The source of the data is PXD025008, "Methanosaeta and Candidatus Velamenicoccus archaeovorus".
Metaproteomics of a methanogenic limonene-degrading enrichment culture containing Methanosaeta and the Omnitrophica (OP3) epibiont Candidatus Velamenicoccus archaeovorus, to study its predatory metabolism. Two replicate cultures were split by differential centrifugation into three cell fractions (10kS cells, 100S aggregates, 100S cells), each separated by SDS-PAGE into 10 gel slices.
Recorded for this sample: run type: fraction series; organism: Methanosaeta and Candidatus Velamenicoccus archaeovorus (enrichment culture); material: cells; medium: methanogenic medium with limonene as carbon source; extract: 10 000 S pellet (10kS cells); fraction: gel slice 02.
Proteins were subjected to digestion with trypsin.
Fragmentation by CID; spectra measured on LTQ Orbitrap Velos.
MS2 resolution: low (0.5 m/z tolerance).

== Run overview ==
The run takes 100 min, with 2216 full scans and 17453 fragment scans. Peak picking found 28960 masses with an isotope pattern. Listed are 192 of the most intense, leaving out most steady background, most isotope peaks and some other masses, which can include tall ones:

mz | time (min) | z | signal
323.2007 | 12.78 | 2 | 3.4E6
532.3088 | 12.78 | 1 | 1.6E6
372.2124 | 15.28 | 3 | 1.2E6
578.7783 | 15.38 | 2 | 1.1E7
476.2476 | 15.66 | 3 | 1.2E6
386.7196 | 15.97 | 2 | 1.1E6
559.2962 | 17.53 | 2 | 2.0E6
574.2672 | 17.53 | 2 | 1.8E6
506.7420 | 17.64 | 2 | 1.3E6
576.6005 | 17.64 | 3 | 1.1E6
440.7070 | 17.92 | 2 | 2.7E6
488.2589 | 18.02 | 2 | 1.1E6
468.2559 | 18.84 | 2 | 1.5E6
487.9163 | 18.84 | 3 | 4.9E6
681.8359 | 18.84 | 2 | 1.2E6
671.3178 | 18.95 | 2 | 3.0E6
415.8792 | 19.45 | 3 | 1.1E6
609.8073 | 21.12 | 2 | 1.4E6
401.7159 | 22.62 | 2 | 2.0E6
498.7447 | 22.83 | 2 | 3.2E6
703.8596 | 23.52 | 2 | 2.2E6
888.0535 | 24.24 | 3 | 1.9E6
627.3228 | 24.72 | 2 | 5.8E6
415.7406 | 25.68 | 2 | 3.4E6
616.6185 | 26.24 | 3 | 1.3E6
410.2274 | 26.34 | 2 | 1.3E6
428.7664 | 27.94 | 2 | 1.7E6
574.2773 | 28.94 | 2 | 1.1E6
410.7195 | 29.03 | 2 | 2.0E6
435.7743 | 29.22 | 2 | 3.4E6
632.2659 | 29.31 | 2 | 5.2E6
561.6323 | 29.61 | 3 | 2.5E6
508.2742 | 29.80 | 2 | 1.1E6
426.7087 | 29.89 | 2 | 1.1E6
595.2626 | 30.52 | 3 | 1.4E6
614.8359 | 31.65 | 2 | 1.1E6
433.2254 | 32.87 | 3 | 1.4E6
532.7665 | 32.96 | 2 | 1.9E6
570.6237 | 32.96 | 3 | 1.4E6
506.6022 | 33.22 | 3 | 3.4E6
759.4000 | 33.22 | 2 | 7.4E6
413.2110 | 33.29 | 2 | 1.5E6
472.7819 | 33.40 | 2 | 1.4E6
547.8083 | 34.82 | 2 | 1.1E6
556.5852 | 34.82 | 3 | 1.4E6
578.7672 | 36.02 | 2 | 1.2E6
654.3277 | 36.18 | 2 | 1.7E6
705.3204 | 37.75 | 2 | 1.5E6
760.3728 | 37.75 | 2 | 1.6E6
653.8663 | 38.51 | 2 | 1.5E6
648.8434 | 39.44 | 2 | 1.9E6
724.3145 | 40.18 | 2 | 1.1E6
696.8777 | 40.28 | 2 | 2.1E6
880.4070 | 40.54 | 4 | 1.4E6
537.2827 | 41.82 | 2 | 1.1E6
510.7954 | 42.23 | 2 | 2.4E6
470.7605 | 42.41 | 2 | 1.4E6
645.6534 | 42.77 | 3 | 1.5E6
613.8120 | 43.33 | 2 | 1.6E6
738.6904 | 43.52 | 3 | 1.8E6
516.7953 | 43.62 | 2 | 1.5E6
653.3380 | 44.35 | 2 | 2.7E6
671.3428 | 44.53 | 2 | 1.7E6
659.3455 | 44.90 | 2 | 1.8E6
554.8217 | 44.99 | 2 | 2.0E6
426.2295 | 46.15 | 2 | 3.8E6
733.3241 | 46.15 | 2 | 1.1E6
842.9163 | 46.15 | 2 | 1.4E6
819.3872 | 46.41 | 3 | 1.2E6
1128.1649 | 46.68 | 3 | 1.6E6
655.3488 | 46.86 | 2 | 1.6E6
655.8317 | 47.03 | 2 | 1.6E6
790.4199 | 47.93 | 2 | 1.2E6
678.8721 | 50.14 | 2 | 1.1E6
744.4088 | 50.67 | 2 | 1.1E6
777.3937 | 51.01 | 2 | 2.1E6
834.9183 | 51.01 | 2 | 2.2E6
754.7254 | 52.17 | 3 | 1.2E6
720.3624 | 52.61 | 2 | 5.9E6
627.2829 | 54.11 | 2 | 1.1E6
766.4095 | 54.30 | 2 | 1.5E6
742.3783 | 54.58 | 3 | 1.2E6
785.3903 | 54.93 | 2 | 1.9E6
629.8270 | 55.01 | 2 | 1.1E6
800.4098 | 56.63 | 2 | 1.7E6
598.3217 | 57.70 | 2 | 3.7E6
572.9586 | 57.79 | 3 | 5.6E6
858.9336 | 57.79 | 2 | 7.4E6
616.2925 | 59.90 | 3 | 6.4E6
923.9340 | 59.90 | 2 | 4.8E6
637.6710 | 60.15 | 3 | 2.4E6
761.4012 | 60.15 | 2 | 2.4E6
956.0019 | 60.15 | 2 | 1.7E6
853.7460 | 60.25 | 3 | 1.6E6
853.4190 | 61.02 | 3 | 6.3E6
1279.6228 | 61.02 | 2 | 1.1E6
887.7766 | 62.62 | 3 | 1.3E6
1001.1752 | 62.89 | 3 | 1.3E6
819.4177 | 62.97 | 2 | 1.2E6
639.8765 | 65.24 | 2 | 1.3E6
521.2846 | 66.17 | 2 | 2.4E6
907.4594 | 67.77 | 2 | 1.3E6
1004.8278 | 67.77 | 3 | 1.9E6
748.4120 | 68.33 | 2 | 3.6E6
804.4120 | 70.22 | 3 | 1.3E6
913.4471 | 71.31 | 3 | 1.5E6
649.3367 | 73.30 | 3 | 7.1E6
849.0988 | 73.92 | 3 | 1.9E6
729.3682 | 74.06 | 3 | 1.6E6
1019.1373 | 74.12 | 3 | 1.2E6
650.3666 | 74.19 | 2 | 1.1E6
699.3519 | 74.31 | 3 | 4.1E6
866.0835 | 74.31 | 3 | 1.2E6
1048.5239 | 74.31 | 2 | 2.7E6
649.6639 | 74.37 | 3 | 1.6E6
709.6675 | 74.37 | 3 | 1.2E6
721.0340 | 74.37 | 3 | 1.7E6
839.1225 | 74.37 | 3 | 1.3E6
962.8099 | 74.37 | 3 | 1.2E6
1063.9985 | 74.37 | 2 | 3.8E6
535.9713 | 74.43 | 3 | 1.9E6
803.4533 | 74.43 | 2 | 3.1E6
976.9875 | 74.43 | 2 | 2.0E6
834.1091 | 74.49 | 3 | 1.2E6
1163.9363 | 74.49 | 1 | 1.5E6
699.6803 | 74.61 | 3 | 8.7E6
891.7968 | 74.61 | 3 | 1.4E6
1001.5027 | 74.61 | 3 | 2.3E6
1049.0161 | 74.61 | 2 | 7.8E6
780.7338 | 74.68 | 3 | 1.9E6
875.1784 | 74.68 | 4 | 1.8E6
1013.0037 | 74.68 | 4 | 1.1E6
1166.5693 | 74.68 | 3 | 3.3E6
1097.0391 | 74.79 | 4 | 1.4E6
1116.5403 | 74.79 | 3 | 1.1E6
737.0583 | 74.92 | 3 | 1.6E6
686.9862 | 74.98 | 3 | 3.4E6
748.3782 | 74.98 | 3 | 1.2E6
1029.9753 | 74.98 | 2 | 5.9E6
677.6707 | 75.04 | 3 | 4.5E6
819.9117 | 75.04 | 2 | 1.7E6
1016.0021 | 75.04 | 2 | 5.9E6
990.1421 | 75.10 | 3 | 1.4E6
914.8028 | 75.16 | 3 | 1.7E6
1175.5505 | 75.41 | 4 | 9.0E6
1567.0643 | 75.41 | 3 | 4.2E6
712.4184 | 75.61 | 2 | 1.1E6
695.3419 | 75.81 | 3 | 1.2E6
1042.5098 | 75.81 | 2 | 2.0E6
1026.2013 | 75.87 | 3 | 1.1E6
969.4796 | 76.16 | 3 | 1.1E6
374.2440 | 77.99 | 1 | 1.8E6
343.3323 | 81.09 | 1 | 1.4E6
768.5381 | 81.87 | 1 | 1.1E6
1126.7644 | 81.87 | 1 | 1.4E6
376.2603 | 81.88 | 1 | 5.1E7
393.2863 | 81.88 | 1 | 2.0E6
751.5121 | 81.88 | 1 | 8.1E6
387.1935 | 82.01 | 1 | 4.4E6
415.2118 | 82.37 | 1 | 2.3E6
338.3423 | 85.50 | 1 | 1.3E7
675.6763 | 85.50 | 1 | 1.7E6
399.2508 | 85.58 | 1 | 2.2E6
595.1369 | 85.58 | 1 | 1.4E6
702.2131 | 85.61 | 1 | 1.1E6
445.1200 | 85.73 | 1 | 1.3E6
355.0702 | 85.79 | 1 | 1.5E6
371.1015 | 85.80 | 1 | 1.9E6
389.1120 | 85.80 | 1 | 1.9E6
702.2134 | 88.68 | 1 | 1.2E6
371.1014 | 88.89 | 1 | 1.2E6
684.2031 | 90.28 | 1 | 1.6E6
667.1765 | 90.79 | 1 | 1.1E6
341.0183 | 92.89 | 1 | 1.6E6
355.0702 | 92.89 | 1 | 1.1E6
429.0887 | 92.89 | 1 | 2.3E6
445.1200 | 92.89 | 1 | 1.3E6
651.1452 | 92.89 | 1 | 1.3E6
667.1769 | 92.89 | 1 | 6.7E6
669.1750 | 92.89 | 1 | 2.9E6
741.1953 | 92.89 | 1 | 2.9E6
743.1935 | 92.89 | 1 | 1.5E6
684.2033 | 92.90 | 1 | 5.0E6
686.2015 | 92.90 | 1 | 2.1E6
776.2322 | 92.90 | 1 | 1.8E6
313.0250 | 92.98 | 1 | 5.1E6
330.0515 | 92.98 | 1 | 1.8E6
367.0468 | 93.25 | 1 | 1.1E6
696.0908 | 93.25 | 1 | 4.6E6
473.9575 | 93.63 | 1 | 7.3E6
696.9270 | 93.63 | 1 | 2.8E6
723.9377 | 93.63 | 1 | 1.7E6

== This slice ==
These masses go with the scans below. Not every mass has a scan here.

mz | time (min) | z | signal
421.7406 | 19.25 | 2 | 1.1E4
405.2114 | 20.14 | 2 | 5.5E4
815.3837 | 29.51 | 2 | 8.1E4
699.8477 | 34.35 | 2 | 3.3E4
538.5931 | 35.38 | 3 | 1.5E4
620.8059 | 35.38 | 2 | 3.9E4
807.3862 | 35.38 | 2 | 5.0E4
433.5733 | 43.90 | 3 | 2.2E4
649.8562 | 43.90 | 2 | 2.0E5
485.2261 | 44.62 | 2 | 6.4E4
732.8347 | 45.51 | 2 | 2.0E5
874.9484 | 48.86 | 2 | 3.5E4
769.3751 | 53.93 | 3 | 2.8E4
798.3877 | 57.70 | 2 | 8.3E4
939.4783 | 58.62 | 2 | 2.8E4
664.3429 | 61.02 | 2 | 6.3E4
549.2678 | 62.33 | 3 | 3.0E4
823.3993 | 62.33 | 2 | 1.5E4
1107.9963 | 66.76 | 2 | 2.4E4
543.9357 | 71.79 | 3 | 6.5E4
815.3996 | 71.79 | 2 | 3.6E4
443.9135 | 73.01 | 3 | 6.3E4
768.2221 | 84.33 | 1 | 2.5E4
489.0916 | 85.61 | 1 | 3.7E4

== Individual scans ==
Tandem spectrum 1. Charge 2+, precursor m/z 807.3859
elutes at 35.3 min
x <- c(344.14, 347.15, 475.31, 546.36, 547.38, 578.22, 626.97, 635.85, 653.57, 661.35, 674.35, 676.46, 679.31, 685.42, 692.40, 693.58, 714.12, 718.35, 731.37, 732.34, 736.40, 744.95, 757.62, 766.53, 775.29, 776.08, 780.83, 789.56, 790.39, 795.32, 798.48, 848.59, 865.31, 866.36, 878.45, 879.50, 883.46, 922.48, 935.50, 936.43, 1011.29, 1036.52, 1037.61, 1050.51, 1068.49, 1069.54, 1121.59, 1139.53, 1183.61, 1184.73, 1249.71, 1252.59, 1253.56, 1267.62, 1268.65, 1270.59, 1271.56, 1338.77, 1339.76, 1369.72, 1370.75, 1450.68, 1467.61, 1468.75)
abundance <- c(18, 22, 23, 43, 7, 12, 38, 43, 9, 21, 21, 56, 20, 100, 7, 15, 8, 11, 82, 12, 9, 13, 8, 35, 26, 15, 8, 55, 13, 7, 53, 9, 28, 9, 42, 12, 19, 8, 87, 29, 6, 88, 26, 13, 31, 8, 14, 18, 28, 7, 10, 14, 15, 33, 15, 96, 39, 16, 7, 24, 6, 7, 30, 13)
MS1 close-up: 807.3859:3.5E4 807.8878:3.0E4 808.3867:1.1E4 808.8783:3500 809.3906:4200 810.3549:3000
Identified fragments:
y3+ +AEK: 347.15
y4+ +Q: 475.31
y5+ +A: 546.36
y6+ +Q: 674.35
y7+ +G: 731.37
y8+ +F: 878.45
y9+ +G: 935.50
y10+ +T: 1036.52
y11+ +M(ox): 1183.61
y12+ +S: 1270.59
y12++: 635.85
y13+ +V: 1369.72
y13++: 685.42
b3+ +MIV: 344.14
b5+ +SM(ox): 578.22
b6+ +T: 679.31
b7+ +G: 736.40
b8+ +F: 883.46
b10+ +GQ: 1068.49
b11+ +A: 1139.53
b12+ +Q: 1267.62
b13+ +A: 1338.77
b14+ +E: 1467.61
y12-H2O+: 1252.59
y12-NH3+: 1253.56
b6-H2O+: 661.35
b7-H2O+: 718.35
b9-H2O+: 922.48
b10-H2O+: 1050.51
b11-H2O+: 1121.59
b14-NH3+: 1450.68
p-H2O++: 798.48
y5+ iso1: 547.38
y7+ iso1: 732.34
y8+ iso1: 879.50
y9+ iso1: 936.43
y10+ iso1: 1037.61
b10+ iso1: 1069.54
y11+ iso1: 1184.73
b12+ iso1: 1268.65
y12+ iso1: 1271.56
b13+ iso1: 1339.76
y13+ iso1: 1370.75
b14+ iso1: 1468.75
Proposed sequence: MIVSM(ox)TGFGQAQAEK
Chance of being right: 99%
Could also be: none

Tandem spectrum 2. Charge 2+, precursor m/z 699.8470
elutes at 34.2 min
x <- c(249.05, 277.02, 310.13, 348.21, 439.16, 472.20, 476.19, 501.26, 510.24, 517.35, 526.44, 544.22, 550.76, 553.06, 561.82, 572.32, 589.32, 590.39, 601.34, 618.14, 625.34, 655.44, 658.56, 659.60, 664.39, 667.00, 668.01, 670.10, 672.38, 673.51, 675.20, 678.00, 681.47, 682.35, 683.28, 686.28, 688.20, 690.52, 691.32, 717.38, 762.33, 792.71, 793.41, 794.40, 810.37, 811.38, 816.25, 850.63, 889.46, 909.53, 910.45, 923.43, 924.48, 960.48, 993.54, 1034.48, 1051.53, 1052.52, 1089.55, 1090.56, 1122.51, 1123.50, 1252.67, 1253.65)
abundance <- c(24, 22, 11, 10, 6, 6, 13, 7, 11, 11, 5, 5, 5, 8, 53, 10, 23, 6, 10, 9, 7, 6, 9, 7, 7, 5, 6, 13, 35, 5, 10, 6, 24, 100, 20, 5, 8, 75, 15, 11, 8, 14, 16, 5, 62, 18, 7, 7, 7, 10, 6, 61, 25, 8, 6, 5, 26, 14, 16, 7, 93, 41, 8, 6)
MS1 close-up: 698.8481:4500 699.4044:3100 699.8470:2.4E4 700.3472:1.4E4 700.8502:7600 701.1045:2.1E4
Identified fragments:
y2+ +YK: 310.13
y3+ +E: 439.16
y4+ +A: 510.24
y5+ +D: 625.34
y6+ +G: 682.35
y7+ +Q: 810.37
y8+ +L: 923.43
y9+ +Q: 1051.53
y9++: 526.44
y10+ +A: 1122.51
y10++: 561.82
b2+ +YI: 277.02
b3+ +A: 348.21
b4+ +Q: 476.19
b5+ +L: 589.32
b6+ +Q: 717.38
b8+ +GD: 889.46
b9+ +A: 960.48
b10+ +E: 1089.55
b11+ +Y: 1252.67
y6-H2O+: 664.39
y7-NH3+: 793.41
y9-NH3+: 1034.48
y9-H2O++: 517.35
b5-NH3+: 572.32
a2+: 249.05
p-H2O++: 690.52
b5+ iso1: 590.39
y6+ iso1: 683.28
y7-NH3+ iso1: 794.40
y7+ iso1: 811.38
y8+ iso1: 924.48
y9+ iso1: 1052.52
b10+ iso1: 1090.56
y10+ iso1: 1123.50
b11+ iso1: 1253.65
Proposed sequence: YIAQLQGDAEYK
Chance of being right: 99%
Could also be: none

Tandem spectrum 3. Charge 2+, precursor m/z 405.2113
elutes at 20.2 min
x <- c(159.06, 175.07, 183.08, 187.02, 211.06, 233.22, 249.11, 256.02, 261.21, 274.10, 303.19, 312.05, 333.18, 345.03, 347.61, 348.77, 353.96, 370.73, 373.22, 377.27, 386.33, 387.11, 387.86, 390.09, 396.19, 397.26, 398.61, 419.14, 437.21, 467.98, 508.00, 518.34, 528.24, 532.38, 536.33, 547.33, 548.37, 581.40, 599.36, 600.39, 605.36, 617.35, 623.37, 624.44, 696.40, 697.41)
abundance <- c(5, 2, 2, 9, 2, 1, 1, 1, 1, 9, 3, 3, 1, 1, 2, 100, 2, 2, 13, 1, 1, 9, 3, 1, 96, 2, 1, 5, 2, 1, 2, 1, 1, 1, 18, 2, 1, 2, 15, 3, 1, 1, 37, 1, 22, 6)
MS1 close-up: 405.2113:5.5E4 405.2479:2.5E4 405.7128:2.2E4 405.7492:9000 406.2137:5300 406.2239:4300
Identified fragments:
y1+ +R: 175.07
y3+ +VV: 373.22
y4+ +Y: 536.33
y5+ +S: 623.37
y6++ +A: 347.61
b2+ +DA: 187.02
b4+ +SY: 437.21
y5-H2O++: 303.19
b4-H2O+: 419.14
a2+: 159.06
b3+ or y2+: 274.10
p-H2O++: 396.19
y5+ iso1: 624.44
Proposed sequence: DASYVVR
Chance of being right: 99%
Could also be: none

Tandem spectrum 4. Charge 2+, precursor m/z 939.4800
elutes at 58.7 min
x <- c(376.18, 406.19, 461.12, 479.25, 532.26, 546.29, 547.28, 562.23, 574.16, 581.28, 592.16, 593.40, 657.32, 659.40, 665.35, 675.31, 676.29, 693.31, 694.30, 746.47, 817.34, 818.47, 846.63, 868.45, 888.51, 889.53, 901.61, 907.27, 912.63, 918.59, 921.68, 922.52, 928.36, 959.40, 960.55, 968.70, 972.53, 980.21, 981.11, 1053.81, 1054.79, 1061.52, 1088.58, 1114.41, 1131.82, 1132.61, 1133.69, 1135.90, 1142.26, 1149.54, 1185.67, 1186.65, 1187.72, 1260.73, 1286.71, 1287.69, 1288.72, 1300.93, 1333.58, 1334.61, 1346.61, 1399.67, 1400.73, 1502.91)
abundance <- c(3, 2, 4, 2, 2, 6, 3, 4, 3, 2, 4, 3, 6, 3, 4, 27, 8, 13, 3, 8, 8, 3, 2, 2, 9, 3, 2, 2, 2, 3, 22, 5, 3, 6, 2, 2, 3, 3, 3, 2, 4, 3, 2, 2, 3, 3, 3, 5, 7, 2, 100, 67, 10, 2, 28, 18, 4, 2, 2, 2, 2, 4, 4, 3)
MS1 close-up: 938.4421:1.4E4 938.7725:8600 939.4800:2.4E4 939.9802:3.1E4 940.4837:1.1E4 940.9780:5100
Identified fragments:
y4+: 376.18
y6+ +GI: 546.29
y7+ +L: 659.40
y8+ +S: 746.47
y10+ +AA: 888.51
y12+ +EA: 1088.58
y13+ +P: 1185.67
y14+ +T: 1286.71
y15+ +L: 1399.67
b4+: 479.25
b5+ +L: 592.16
b6+ +T: 693.31
b10+: 1061.52
b11+ +A: 1132.61
b4-H2O+: 461.12
b5-H2O+: 574.16
b6-H2O+: 675.31
b11-H2O+: 1114.41
a6+: 665.35
y6+ iso1: 547.28
b6-H2O+ iso1: 676.29
b6+ iso1: 694.30
y10+ iso1: 889.53
b11+ iso1: 1133.69
y13+ iso1: 1186.65
y14+ iso1: 1287.69
y15+ iso1: 1400.73
Proposed sequence: EGYELTPEAAASLGISAAK
Chance of being right: 99%
Could also be: none

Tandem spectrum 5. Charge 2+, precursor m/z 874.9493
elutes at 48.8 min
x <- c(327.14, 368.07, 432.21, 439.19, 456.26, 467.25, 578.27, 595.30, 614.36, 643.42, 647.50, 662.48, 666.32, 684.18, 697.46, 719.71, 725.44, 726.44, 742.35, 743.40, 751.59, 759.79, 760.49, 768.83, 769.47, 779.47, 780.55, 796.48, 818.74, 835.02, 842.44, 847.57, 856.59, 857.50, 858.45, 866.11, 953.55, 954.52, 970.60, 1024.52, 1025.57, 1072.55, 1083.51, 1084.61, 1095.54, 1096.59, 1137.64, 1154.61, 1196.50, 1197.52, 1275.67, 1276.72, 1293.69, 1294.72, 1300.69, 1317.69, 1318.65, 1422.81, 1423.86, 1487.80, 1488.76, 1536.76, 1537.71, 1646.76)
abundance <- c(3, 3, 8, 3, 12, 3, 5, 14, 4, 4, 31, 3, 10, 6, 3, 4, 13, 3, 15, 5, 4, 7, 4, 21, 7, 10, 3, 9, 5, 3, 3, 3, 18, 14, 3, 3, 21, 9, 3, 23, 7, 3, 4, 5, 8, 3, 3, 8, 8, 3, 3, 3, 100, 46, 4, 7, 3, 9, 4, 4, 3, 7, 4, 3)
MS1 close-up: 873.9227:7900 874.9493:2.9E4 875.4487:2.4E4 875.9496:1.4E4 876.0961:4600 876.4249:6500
Identified fragments:
y4+: 432.21
y5+ +Y: 595.30
y6+ +A: 666.32
y7+ +L: 779.47
y8+ +C(pam): 953.55
y9+ +A: 1024.52
y10+ +A: 1095.54
y12+ +PT: 1293.69
y12++: 647.50
y13+ +E: 1422.81
y14+ +N: 1536.76
y14++: 768.83
b3+ +IVN: 327.14
b4+ +E: 456.26
b7+ +PTA: 725.44
b8+ +A: 796.48
b9+ +C(pam): 970.60
b10+ +L: 1083.51
b11+ +A: 1154.61
b12+ +Y: 1317.69
b14+ +GL: 1487.80
y5-NH3+: 578.27
y12-H2O+: 1275.67
b4-NH3+: 439.19
b11-NH3+: 1137.64
b12-NH3+: 1300.69
a7+: 697.46
p-H2O++: 866.11
b7+ iso1: 726.44
y7+ iso1: 780.55
y8+ iso1: 954.52
y9+ iso1: 1025.57
y10+ iso1: 1096.59
y12+ iso1: 1294.72
b12+ iso1: 1318.65
y13+ iso1: 1423.86
b14+ iso1: 1488.76
y14+ iso1: 1537.71
Proposed sequence: IVNEPTAAC(pam)LAYGLDK
Chance of being right: 99%
Could also be: none

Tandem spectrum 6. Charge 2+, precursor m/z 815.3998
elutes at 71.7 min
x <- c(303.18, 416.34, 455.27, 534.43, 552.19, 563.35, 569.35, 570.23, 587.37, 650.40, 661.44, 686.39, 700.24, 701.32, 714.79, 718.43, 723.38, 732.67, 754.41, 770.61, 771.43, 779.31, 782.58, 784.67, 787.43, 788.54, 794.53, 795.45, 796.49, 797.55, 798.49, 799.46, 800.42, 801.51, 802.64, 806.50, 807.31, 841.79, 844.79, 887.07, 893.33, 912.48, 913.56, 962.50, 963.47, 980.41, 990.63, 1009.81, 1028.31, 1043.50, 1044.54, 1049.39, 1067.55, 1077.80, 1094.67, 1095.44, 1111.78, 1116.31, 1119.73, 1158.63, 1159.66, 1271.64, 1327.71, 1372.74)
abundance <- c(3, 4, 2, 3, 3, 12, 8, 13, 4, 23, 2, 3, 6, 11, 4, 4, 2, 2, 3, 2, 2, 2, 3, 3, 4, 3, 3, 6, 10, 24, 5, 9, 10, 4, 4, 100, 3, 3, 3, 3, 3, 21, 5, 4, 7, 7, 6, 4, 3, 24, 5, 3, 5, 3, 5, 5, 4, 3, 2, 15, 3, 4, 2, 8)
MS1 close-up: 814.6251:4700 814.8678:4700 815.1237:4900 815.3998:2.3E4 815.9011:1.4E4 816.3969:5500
Identified fragments:
y2+ +QR: 303.18
y3+ +I: 416.34
y4+ +F: 563.35
y5+ +S: 650.40
y7+ +VY: 912.48
y8+ +M: 1043.50
y9+ +D: 1158.63
y10+ +L: 1271.64
y11+ +T: 1372.74
b5+: 587.37
b6+ +M: 718.43
b8+ +VY: 980.41
b9+ +S: 1067.55
b11+ +FI: 1327.71
y6-H2O+: 795.45
y6-NH3+: 796.49
b4-NH3+: 455.27
b5-H2O+: 569.35
b5-NH3+: 570.23
b6-H2O+: 700.24
b6-NH3+: 701.32
b7-H2O+: 799.46
b7-NH3+: 800.42
b8-H2O+: 962.50
b8-NH3+: 963.47
b9-H2O+: 1049.39
p-H2O++: 806.50
b7-NH3+ iso1: 801.51
y7+ iso1: 913.56
y8+ iso1: 1044.54
y9+ iso1: 1159.66
Proposed sequence: QETLDMVYSFIQR
Chance of being right: 99%
Could also be: none

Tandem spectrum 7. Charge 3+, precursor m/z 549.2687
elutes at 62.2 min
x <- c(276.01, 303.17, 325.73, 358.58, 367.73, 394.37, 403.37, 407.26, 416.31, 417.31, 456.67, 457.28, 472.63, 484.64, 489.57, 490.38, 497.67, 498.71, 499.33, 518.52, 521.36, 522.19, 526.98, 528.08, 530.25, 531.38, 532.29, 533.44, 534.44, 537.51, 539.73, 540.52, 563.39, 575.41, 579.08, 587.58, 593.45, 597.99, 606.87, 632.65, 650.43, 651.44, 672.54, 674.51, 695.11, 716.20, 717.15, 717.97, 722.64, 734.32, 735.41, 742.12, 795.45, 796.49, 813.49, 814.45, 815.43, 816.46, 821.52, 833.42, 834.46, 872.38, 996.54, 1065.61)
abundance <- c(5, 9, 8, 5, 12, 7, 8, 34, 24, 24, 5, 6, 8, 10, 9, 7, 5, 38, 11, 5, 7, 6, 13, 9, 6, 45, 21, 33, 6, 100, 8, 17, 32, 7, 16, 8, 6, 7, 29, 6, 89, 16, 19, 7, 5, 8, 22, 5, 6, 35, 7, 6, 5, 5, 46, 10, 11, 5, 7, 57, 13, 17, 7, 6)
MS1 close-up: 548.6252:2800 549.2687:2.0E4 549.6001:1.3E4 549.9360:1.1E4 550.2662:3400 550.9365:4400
Compared with scan 6, this peptide measures about 16.00 Da heavier. Recurring here: scan 6's y2+, y3+, y4+ and y5+. Shifted by that mass: scan 6's b6+ to 734.32, b8+ to 996.54.
Identified fragments:
y2+ +QR: 303.17
y3+ +I: 416.31
y4+ +F: 563.39
y5+ +S: 650.43
y5++: 325.73
y6+ +Y: 813.49
y6++: 407.26
y8++ +M(ox)V: 530.25
y11++ +TLD: 695.11
b6+: 734.32
b6++: 367.73
b7+ +V: 833.42
b8+ +Y: 996.54
b8++: 498.71
b11++ +SFI: 672.54
y6-H2O+: 795.45
y8-H2O++: 521.36
b7-H2O+: 815.43
b9-H2O++: 533.44
b10-H2O++: 606.87
y5+ iso1: 651.44
b6+ iso1: 735.41
y6+ iso1: 814.45
b7-H2O+ iso1: 816.46
b7+ iso1: 834.46
Proposed sequence: QETLDM(ox)VYSFIQR
Chance of being right: 99%
Could also be: none

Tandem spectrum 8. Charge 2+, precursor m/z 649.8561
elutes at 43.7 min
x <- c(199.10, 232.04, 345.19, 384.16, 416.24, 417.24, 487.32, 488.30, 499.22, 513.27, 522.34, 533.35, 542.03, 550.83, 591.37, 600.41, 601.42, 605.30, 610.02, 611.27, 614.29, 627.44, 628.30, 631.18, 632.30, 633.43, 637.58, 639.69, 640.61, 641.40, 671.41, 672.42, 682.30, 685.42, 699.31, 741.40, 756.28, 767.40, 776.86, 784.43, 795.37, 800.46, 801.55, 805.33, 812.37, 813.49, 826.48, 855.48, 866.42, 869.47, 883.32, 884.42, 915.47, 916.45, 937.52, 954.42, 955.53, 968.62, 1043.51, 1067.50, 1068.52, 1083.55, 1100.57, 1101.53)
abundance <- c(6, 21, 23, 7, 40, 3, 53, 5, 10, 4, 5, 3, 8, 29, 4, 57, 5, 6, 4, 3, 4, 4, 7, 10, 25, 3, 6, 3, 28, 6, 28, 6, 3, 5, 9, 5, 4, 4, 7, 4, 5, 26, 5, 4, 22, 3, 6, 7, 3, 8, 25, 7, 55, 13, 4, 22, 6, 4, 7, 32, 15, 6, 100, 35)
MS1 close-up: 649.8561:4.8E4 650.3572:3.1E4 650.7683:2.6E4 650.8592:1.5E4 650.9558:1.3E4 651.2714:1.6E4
Identified fragments:
y2+ +GR: 232.04
y3+ +I: 345.19
y4+ +A: 416.24
y5+ +A: 487.32
y6+ +L: 600.41
y7+ +A: 671.41
y8+ +E: 800.46
y9+ +D: 915.47
y10+ +Q: 1043.51
y10++: 522.34
y11+ +G: 1100.57
y11++: 550.83
b2+ +VV: 199.10
b4+ +GQ: 384.16
b5+ +D: 499.22
b6+ +E: 628.30
b7+ +A: 699.31
b8+ +L: 812.37
b9+ +A: 883.32
b10+ +A: 954.42
b11+ +I: 1067.50
y11-NH3+: 1083.55
b6-NH3+: 611.27
b7-NH3+: 682.30
b8-NH3+: 795.37
b9-NH3+: 866.42
b10-NH3+: 937.52
a8+: 784.43
a9+: 855.48
p-H2O++: 640.61
y4+ iso1: 417.24
y5+ iso1: 488.30
y6+ iso1: 601.42
y7+ iso1: 672.42
y8+ iso1: 801.55
b8+ iso1: 813.49
b9+ iso1: 884.42
y9+ iso1: 916.45
b10+ iso1: 955.53
b11+ iso1: 1068.52
y11+ iso1: 1101.53
Proposed sequence: VVGQDEALAAIGR
Chance of being right: 99%
Could also be: none

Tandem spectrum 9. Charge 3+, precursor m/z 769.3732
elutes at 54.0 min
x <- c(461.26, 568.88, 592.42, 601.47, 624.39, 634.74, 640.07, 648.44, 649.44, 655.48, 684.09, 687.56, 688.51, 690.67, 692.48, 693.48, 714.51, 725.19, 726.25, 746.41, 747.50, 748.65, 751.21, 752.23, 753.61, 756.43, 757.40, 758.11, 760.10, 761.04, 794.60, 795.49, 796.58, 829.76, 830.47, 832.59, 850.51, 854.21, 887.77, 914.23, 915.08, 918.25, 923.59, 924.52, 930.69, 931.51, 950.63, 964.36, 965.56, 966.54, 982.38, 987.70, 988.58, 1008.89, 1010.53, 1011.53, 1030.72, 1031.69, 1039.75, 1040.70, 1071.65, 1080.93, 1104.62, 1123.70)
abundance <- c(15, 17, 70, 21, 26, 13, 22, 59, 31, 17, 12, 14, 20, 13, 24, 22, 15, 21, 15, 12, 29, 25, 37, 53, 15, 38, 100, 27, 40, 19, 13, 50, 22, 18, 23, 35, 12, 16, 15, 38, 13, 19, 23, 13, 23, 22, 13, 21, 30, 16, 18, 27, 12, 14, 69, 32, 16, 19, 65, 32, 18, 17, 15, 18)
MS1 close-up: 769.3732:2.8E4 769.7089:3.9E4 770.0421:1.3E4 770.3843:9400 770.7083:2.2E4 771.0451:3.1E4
Identified fragments:
y6+: 648.44
y7+ +F: 795.49
y8+ +Q: 923.59
y9+ +S: 1010.53
y10+ +I: 1123.70
y18++: 1039.75
b6+: 714.51
b10++: 592.42
b12++ +IS: 692.48
b13++ +Q: 756.43
b15++ +FD: 887.77
b17++ +SI: 987.70
y6+ iso1: 649.44
y7+ iso1: 796.58
y8+ iso1: 924.52
y9+ iso1: 1011.53
Proposed sequence: DLNQKN(deam)PNEEISQFDSISVK
Chance of being right: 55%
Could also be: DLN(deam)QKNPNEEISQFDSISVK 20%; DLNQ(deam)KNPNEEISQFDSISVK 10%; DLNQKNPN(deam)EEISQFDSISVK 10%
Same sequence; the site is what is uncertain.

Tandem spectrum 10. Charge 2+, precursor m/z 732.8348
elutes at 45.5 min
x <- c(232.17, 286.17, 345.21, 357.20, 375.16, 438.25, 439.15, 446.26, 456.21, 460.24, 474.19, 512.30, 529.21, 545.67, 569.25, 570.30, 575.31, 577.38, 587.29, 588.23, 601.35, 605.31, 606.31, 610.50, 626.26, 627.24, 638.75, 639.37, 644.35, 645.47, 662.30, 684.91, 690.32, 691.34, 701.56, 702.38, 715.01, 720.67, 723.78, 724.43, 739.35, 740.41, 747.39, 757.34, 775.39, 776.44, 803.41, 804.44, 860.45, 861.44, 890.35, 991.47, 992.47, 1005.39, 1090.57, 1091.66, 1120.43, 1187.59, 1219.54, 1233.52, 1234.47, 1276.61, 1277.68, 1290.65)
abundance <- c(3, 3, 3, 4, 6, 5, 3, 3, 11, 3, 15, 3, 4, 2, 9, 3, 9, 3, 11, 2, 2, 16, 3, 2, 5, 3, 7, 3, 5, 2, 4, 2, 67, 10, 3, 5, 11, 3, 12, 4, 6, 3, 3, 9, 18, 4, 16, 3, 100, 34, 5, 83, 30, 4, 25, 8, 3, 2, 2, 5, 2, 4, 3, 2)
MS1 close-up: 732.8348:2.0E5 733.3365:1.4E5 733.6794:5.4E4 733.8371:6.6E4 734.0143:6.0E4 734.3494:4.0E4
Identified fragments:
y2+ +GR: 232.17
y3+ +L: 345.21
y4+ +D: 460.24
y5+ +D: 575.31
y6+ +D: 690.32
y7+ +I: 803.41
y8+ +G: 860.45
y9+ +M: 991.47
y10+ +V: 1090.57
y11+ +E: 1219.54
y11++: 610.50
y12+ +G: 1276.61
b4+: 375.16
b5+ +V: 474.19
b6+ +M: 605.31
b7+ +G: 662.30
b8+ +I: 775.39
b9+ +D: 890.35
b10+ +D: 1005.39
b11+ +D: 1120.43
b12+ +L: 1233.52
b13+ +G: 1290.65
b4-H2O+: 357.20
b5-H2O+: 456.21
b6-H2O+: 587.29
b7-H2O+: 644.35
b8-H2O+: 757.34
a5+: 446.26
a6+: 577.38
a8+: 747.39
p-H2O++: 723.78
b6+ iso1: 606.31
b7-H2O+ iso1: 645.47
y6+ iso1: 691.34
b8+ iso1: 776.44
y7+ iso1: 804.44
y8+ iso1: 861.44
y9+ iso1: 992.47
y10+ iso1: 1091.66
b12+ iso1: 1234.47
y12+ iso1: 1277.68
Proposed sequence: STGEVMGIDDDLGR
Chance of being right: 99%
Could also be: none

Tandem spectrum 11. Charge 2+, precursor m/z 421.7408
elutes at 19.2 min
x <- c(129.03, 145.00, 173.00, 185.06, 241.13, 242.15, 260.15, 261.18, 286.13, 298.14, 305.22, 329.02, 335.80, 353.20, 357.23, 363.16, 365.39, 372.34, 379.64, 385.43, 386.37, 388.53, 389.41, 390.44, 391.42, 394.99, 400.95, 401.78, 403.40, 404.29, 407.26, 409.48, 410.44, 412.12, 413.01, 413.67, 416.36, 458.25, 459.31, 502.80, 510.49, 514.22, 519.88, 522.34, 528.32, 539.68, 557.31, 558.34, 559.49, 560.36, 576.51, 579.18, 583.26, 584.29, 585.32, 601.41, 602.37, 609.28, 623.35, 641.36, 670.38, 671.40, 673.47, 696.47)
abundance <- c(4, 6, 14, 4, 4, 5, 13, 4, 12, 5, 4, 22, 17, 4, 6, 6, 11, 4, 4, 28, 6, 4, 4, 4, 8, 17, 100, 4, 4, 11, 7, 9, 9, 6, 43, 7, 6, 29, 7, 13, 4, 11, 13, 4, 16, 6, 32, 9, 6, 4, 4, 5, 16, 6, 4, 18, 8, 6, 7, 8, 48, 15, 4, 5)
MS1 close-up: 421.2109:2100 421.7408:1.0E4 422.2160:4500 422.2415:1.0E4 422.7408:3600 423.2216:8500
Identified fragments:
y3+ +GPR: 329.02
y4+ +E: 458.25
y5+ +V: 557.31
y6+ +L: 670.38
y6++: 335.80
b2+ +TA: 173.00
b3+ +L: 286.13
b5+ +VE: 514.22
a2+: 145.00
a4+: 357.23
p-H2O++: 413.01
y4+ iso1: 459.31
y5+ iso1: 558.34
y6+ iso1: 671.40
Proposed sequence: TALVEGPR
Chance of being right: 50%
Could also be: none

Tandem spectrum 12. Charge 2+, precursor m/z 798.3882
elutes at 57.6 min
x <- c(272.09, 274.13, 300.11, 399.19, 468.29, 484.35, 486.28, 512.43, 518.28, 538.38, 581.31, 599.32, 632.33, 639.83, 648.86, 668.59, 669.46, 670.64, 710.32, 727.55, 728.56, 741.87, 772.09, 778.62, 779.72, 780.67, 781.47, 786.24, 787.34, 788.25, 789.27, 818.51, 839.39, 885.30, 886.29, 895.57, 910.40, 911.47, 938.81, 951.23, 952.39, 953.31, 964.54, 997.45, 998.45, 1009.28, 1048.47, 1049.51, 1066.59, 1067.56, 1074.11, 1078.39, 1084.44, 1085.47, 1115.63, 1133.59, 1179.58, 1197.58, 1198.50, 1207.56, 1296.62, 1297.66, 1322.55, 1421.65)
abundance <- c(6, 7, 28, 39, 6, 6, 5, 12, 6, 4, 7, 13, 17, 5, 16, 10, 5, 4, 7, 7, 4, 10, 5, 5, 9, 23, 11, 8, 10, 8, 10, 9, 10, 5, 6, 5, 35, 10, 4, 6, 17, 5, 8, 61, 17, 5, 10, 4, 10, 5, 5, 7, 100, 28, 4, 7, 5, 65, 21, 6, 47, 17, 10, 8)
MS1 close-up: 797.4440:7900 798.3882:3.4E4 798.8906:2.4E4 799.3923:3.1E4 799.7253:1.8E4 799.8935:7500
Identified fragments:
y2+ +VR: 274.13
y4+ +ED: 518.28
y5+ +N: 632.33
y7+ +DY: 910.40
y8+ +S: 997.45
y9+ +S: 1084.44
y10+ +L: 1197.58
y11+ +V: 1296.62
y11++: 648.86
y12++ +W: 741.87
b2+ +LW: 300.11
b3+ +V: 399.19
b4+ +L: 512.43
b5+ +S: 599.32
b8+ +SDY: 964.54
b9+ +N: 1078.39
b10+ +E: 1207.56
b11+ +D: 1322.55
b12+ +V: 1421.65
y11-H2O++: 639.83
b5-H2O+: 581.31
a2+: 272.09
a4+: 484.35
p-H2O++: 789.27
y7+ iso1: 911.47
y8+ iso1: 998.45
y9+ iso1: 1085.47
y10+ iso1: 1198.50
y11+ iso1: 1297.66
Proposed sequence: LWVLSSDYNEDVR
Chance of being right: 99%
Could also be: none

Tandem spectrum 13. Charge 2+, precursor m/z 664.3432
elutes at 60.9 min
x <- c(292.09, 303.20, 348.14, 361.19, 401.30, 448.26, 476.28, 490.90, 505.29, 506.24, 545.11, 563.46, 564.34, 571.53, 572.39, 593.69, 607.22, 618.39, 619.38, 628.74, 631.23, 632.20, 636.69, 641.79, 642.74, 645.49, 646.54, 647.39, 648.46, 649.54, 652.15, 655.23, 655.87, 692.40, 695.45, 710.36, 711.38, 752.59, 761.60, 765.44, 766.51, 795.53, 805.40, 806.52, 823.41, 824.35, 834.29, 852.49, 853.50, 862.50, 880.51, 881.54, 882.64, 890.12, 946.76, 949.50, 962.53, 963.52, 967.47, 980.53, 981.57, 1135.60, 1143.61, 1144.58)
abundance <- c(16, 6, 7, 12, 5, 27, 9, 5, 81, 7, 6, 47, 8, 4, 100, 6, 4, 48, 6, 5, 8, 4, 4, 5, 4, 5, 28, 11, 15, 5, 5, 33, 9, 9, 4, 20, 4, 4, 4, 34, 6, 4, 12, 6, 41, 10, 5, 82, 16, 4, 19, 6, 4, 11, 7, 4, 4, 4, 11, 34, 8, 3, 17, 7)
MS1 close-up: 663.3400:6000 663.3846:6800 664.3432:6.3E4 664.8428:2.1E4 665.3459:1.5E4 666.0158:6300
Identified fragments:
y2+ +WR: 361.19
y3+ +S: 448.26
y4+ +G: 505.29
y5+ +I: 618.39
y6+ +F: 765.44
y7+ +S: 852.49
y8+ +Q: 980.53
y8++: 490.90
y9+ +Y: 1143.61
y9++: 572.39
b3+ +ALY: 348.14
b4+ +Q: 476.28
b6+ +SF: 710.36
b7+ +I: 823.41
b8+ +G: 880.51
b9+ +S: 967.47
y8-H2O+: 962.53
b6-H2O+: 692.40
b7-H2O+: 805.40
b8-H2O+: 862.50
b9-H2O+: 949.50
b10-H2O+: 1135.60
b5+ or y9-H2O++: 563.46
p-H2O++: 655.23
y4+ iso1: 506.24
y5+ iso1: 619.38
b6+ iso1: 711.38
y6+ iso1: 766.51
b7+ iso1: 824.35
y7+ iso1: 853.50
b8+ iso1: 881.54
y8+ iso1: 981.57
y9+ iso1: 1144.58
Proposed sequence: ALYQSFIGSWR
Chance of being right: 99%
Could also be: none

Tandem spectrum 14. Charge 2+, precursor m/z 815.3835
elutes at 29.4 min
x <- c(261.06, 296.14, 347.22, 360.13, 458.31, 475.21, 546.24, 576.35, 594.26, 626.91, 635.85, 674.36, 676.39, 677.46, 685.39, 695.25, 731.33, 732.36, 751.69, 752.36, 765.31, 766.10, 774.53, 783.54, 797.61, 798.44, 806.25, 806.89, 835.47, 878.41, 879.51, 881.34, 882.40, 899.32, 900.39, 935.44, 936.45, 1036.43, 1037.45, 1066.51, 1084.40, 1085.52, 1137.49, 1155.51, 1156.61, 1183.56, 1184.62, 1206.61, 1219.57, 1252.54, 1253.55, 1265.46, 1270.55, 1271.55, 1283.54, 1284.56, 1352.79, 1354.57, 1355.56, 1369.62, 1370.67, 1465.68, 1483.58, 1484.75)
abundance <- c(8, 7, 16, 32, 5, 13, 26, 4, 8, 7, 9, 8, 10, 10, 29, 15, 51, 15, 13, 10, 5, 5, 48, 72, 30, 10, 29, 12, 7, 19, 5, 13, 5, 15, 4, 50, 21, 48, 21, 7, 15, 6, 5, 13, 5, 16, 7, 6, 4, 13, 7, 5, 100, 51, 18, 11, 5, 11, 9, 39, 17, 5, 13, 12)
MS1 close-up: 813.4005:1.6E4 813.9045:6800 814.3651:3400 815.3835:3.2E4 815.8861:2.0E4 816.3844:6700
Relative to scan 1, the neutral mass is about 16.00 Da heavier. Recurring here: that scan's y8+, y9+, y10+, y11+, y12+, y12++, y13+ and y13++. Shifted by that mass: scan 1's b3+ to 360.13, b5+ to 594.26, b6+ to 695.25, b7+ to 752.36, b8+ to 899.32.
Identified fragments:
y3+ +AEK: 347.22
y4+ +Q: 475.21
y5+ +A: 546.24
y6+ +Q: 674.36
y7+ +G: 731.33
y8+ +F: 878.41
y9+ +G: 935.44
y10+ +T: 1036.43
y11+ +M(ox): 1183.56
y12+ +S: 1270.55
y12++: 635.85
y13+ +V: 1369.62
y13++: 685.39
b2+ +M(ox)I: 261.06
b3+ +V: 360.13
b5+ +SM(ox): 594.26
b6+ +T: 695.25
b7+ +G: 752.36
b8+ +F: 899.32
b10+ +GQ: 1084.40
b11+ +A: 1155.51
b12+ +Q: 1283.54
b13+ +A: 1354.57
b14+ +E: 1483.58
y4-NH3+: 458.31
y12-H2O+: 1252.54
y12-H2O++: 626.91
y13-H2O++: 676.39
b5-H2O+: 576.35
b8-H2O+: 881.34
b10-H2O+: 1066.51
b11-H2O+: 1137.49
b12-H2O+: 1265.46
p-H2O++: 806.25
y7+ iso1: 732.36
y8+ iso1: 879.51
b8-H2O+ iso1: 882.40
b8+ iso1: 900.39
y9+ iso1: 936.45
y10+ iso1: 1037.45
b10+ iso1: 1085.52
b11+ iso1: 1156.61
y11+ iso1: 1184.62
y12+ iso1: 1271.55
b12+ iso1: 1284.56
b13+ iso1: 1355.56
y13+ iso1: 1370.67
b14+ iso1: 1484.75
Proposed sequence: M(ox)IVSM(ox)TGFGQAQAEK
Chance of being right: 99%
Could also be: none

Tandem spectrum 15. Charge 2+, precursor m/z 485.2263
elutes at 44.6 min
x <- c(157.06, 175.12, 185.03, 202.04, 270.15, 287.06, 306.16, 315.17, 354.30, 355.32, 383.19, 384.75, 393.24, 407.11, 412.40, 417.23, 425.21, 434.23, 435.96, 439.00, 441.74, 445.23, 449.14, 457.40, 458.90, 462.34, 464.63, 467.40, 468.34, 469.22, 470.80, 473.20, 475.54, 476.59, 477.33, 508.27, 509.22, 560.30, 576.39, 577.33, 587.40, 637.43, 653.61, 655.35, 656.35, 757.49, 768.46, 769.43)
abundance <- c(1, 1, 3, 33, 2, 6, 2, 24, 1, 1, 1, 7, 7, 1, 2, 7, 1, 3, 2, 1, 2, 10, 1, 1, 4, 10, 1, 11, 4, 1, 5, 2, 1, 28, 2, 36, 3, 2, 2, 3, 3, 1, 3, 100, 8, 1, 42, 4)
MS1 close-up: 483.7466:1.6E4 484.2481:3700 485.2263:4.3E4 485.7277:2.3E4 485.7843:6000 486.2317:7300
Identified fragments:
y3+ +SMR: 393.24
y4+ +D: 508.27
y5+ +F: 655.35
y6+ +I: 768.46
y6++: 384.75
b2+ +SN: 202.04
b3+ +I: 315.17
b4+ +F: 462.34
b5+ +D: 577.33
b2-NH3+: 185.03
b4-NH3+: 445.23
b5-NH3+: 560.30
a4+: 434.23
p-H2O++: 476.59
y4+ iso1: 509.22
y5+ iso1: 656.35
y6+ iso1: 769.43
Proposed sequence: SNIFDSMR
Chance of being right: 99%
Could also be: none

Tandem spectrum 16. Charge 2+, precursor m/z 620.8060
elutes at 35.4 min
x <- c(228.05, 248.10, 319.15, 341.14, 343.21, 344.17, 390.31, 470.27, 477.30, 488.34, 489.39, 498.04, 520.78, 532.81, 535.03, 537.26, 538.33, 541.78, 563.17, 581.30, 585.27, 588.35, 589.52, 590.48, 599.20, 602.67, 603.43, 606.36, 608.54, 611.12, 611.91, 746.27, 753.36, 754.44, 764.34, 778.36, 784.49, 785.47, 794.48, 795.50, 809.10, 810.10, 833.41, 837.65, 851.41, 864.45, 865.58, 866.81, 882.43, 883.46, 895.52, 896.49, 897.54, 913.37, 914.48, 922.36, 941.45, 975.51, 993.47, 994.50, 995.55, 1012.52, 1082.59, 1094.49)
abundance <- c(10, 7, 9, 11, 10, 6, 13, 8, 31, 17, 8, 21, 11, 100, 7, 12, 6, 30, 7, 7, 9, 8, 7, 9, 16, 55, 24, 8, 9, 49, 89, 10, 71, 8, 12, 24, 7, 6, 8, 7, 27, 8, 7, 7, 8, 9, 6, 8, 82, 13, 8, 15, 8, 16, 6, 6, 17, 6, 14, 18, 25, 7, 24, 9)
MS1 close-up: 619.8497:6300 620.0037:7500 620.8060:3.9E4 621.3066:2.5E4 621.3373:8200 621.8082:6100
Identified fragments:
y2+ +TK: 248.10
y3+ +A: 319.15
y4+ +A: 390.31
y5+ +S: 477.30
y7+ +EF: 753.36
y8+ +E: 882.43
y9+ +L: 995.55
y10+ +S: 1082.59
y10++: 541.78
y11++ +S: 585.27
b5+: 488.34
b7+ +EF: 764.34
b8+ +S: 851.41
b9+ +A: 922.36
b10+ +A: 993.47
b11+ +T: 1094.49
y6-H2O+: 606.36
y8-H2O+: 864.45
y10-H2O++: 532.81
b3-H2O+: 228.05
b4-H2O+: 341.14
b5-H2O+: 470.27
b6-H2O+: 599.20
b7-H2O+: 746.27
b8-H2O+: 833.41
b10-H2O+: 975.51
p-H2O++: 611.91
y7+ iso1: 754.44
y8-H2O+ iso1: 865.58
y8+ iso1: 883.46
Proposed sequence: ASSLEEFSAATK
Chance of being right: 99%
Could also be: none

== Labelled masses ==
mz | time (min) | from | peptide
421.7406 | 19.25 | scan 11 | TALVEGPR (uncertain)
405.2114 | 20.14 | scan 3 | DASYVVR
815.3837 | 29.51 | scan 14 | M(ox)IVSM(ox)TGFGQAQAEK
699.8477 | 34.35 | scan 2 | YIAQLQGDAEYK
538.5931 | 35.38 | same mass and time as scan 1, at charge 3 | MIVSM(ox)TGFGQAQAEK
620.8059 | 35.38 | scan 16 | ASSLEEFSAATK
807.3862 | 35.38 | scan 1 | MIVSM(ox)TGFGQAQAEK
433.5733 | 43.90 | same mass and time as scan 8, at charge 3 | VVGQDEALAAIGR
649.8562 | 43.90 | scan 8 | VVGQDEALAAIGR
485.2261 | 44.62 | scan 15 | SNIFDSMR
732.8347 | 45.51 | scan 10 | STGEVMGIDDDLGR
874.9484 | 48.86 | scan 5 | IVNEPTAAC(pam)LAYGLDK
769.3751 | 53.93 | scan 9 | DLNQKN(deam)PNEEISQFDSISVK (site uncertain)
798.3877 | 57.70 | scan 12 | LWVLSSDYNEDVR
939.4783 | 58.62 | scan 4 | EGYELTPEAAASLGISAAK
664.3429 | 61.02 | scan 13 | ALYQSFIGSWR
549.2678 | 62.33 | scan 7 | QETLDM(ox)VYSFIQR
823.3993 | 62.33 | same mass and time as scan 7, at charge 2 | QETLDM(ox)VYSFIQR
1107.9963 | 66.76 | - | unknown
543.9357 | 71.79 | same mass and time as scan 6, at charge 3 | QETLDMVYSFIQR
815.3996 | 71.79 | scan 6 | QETLDMVYSFIQR
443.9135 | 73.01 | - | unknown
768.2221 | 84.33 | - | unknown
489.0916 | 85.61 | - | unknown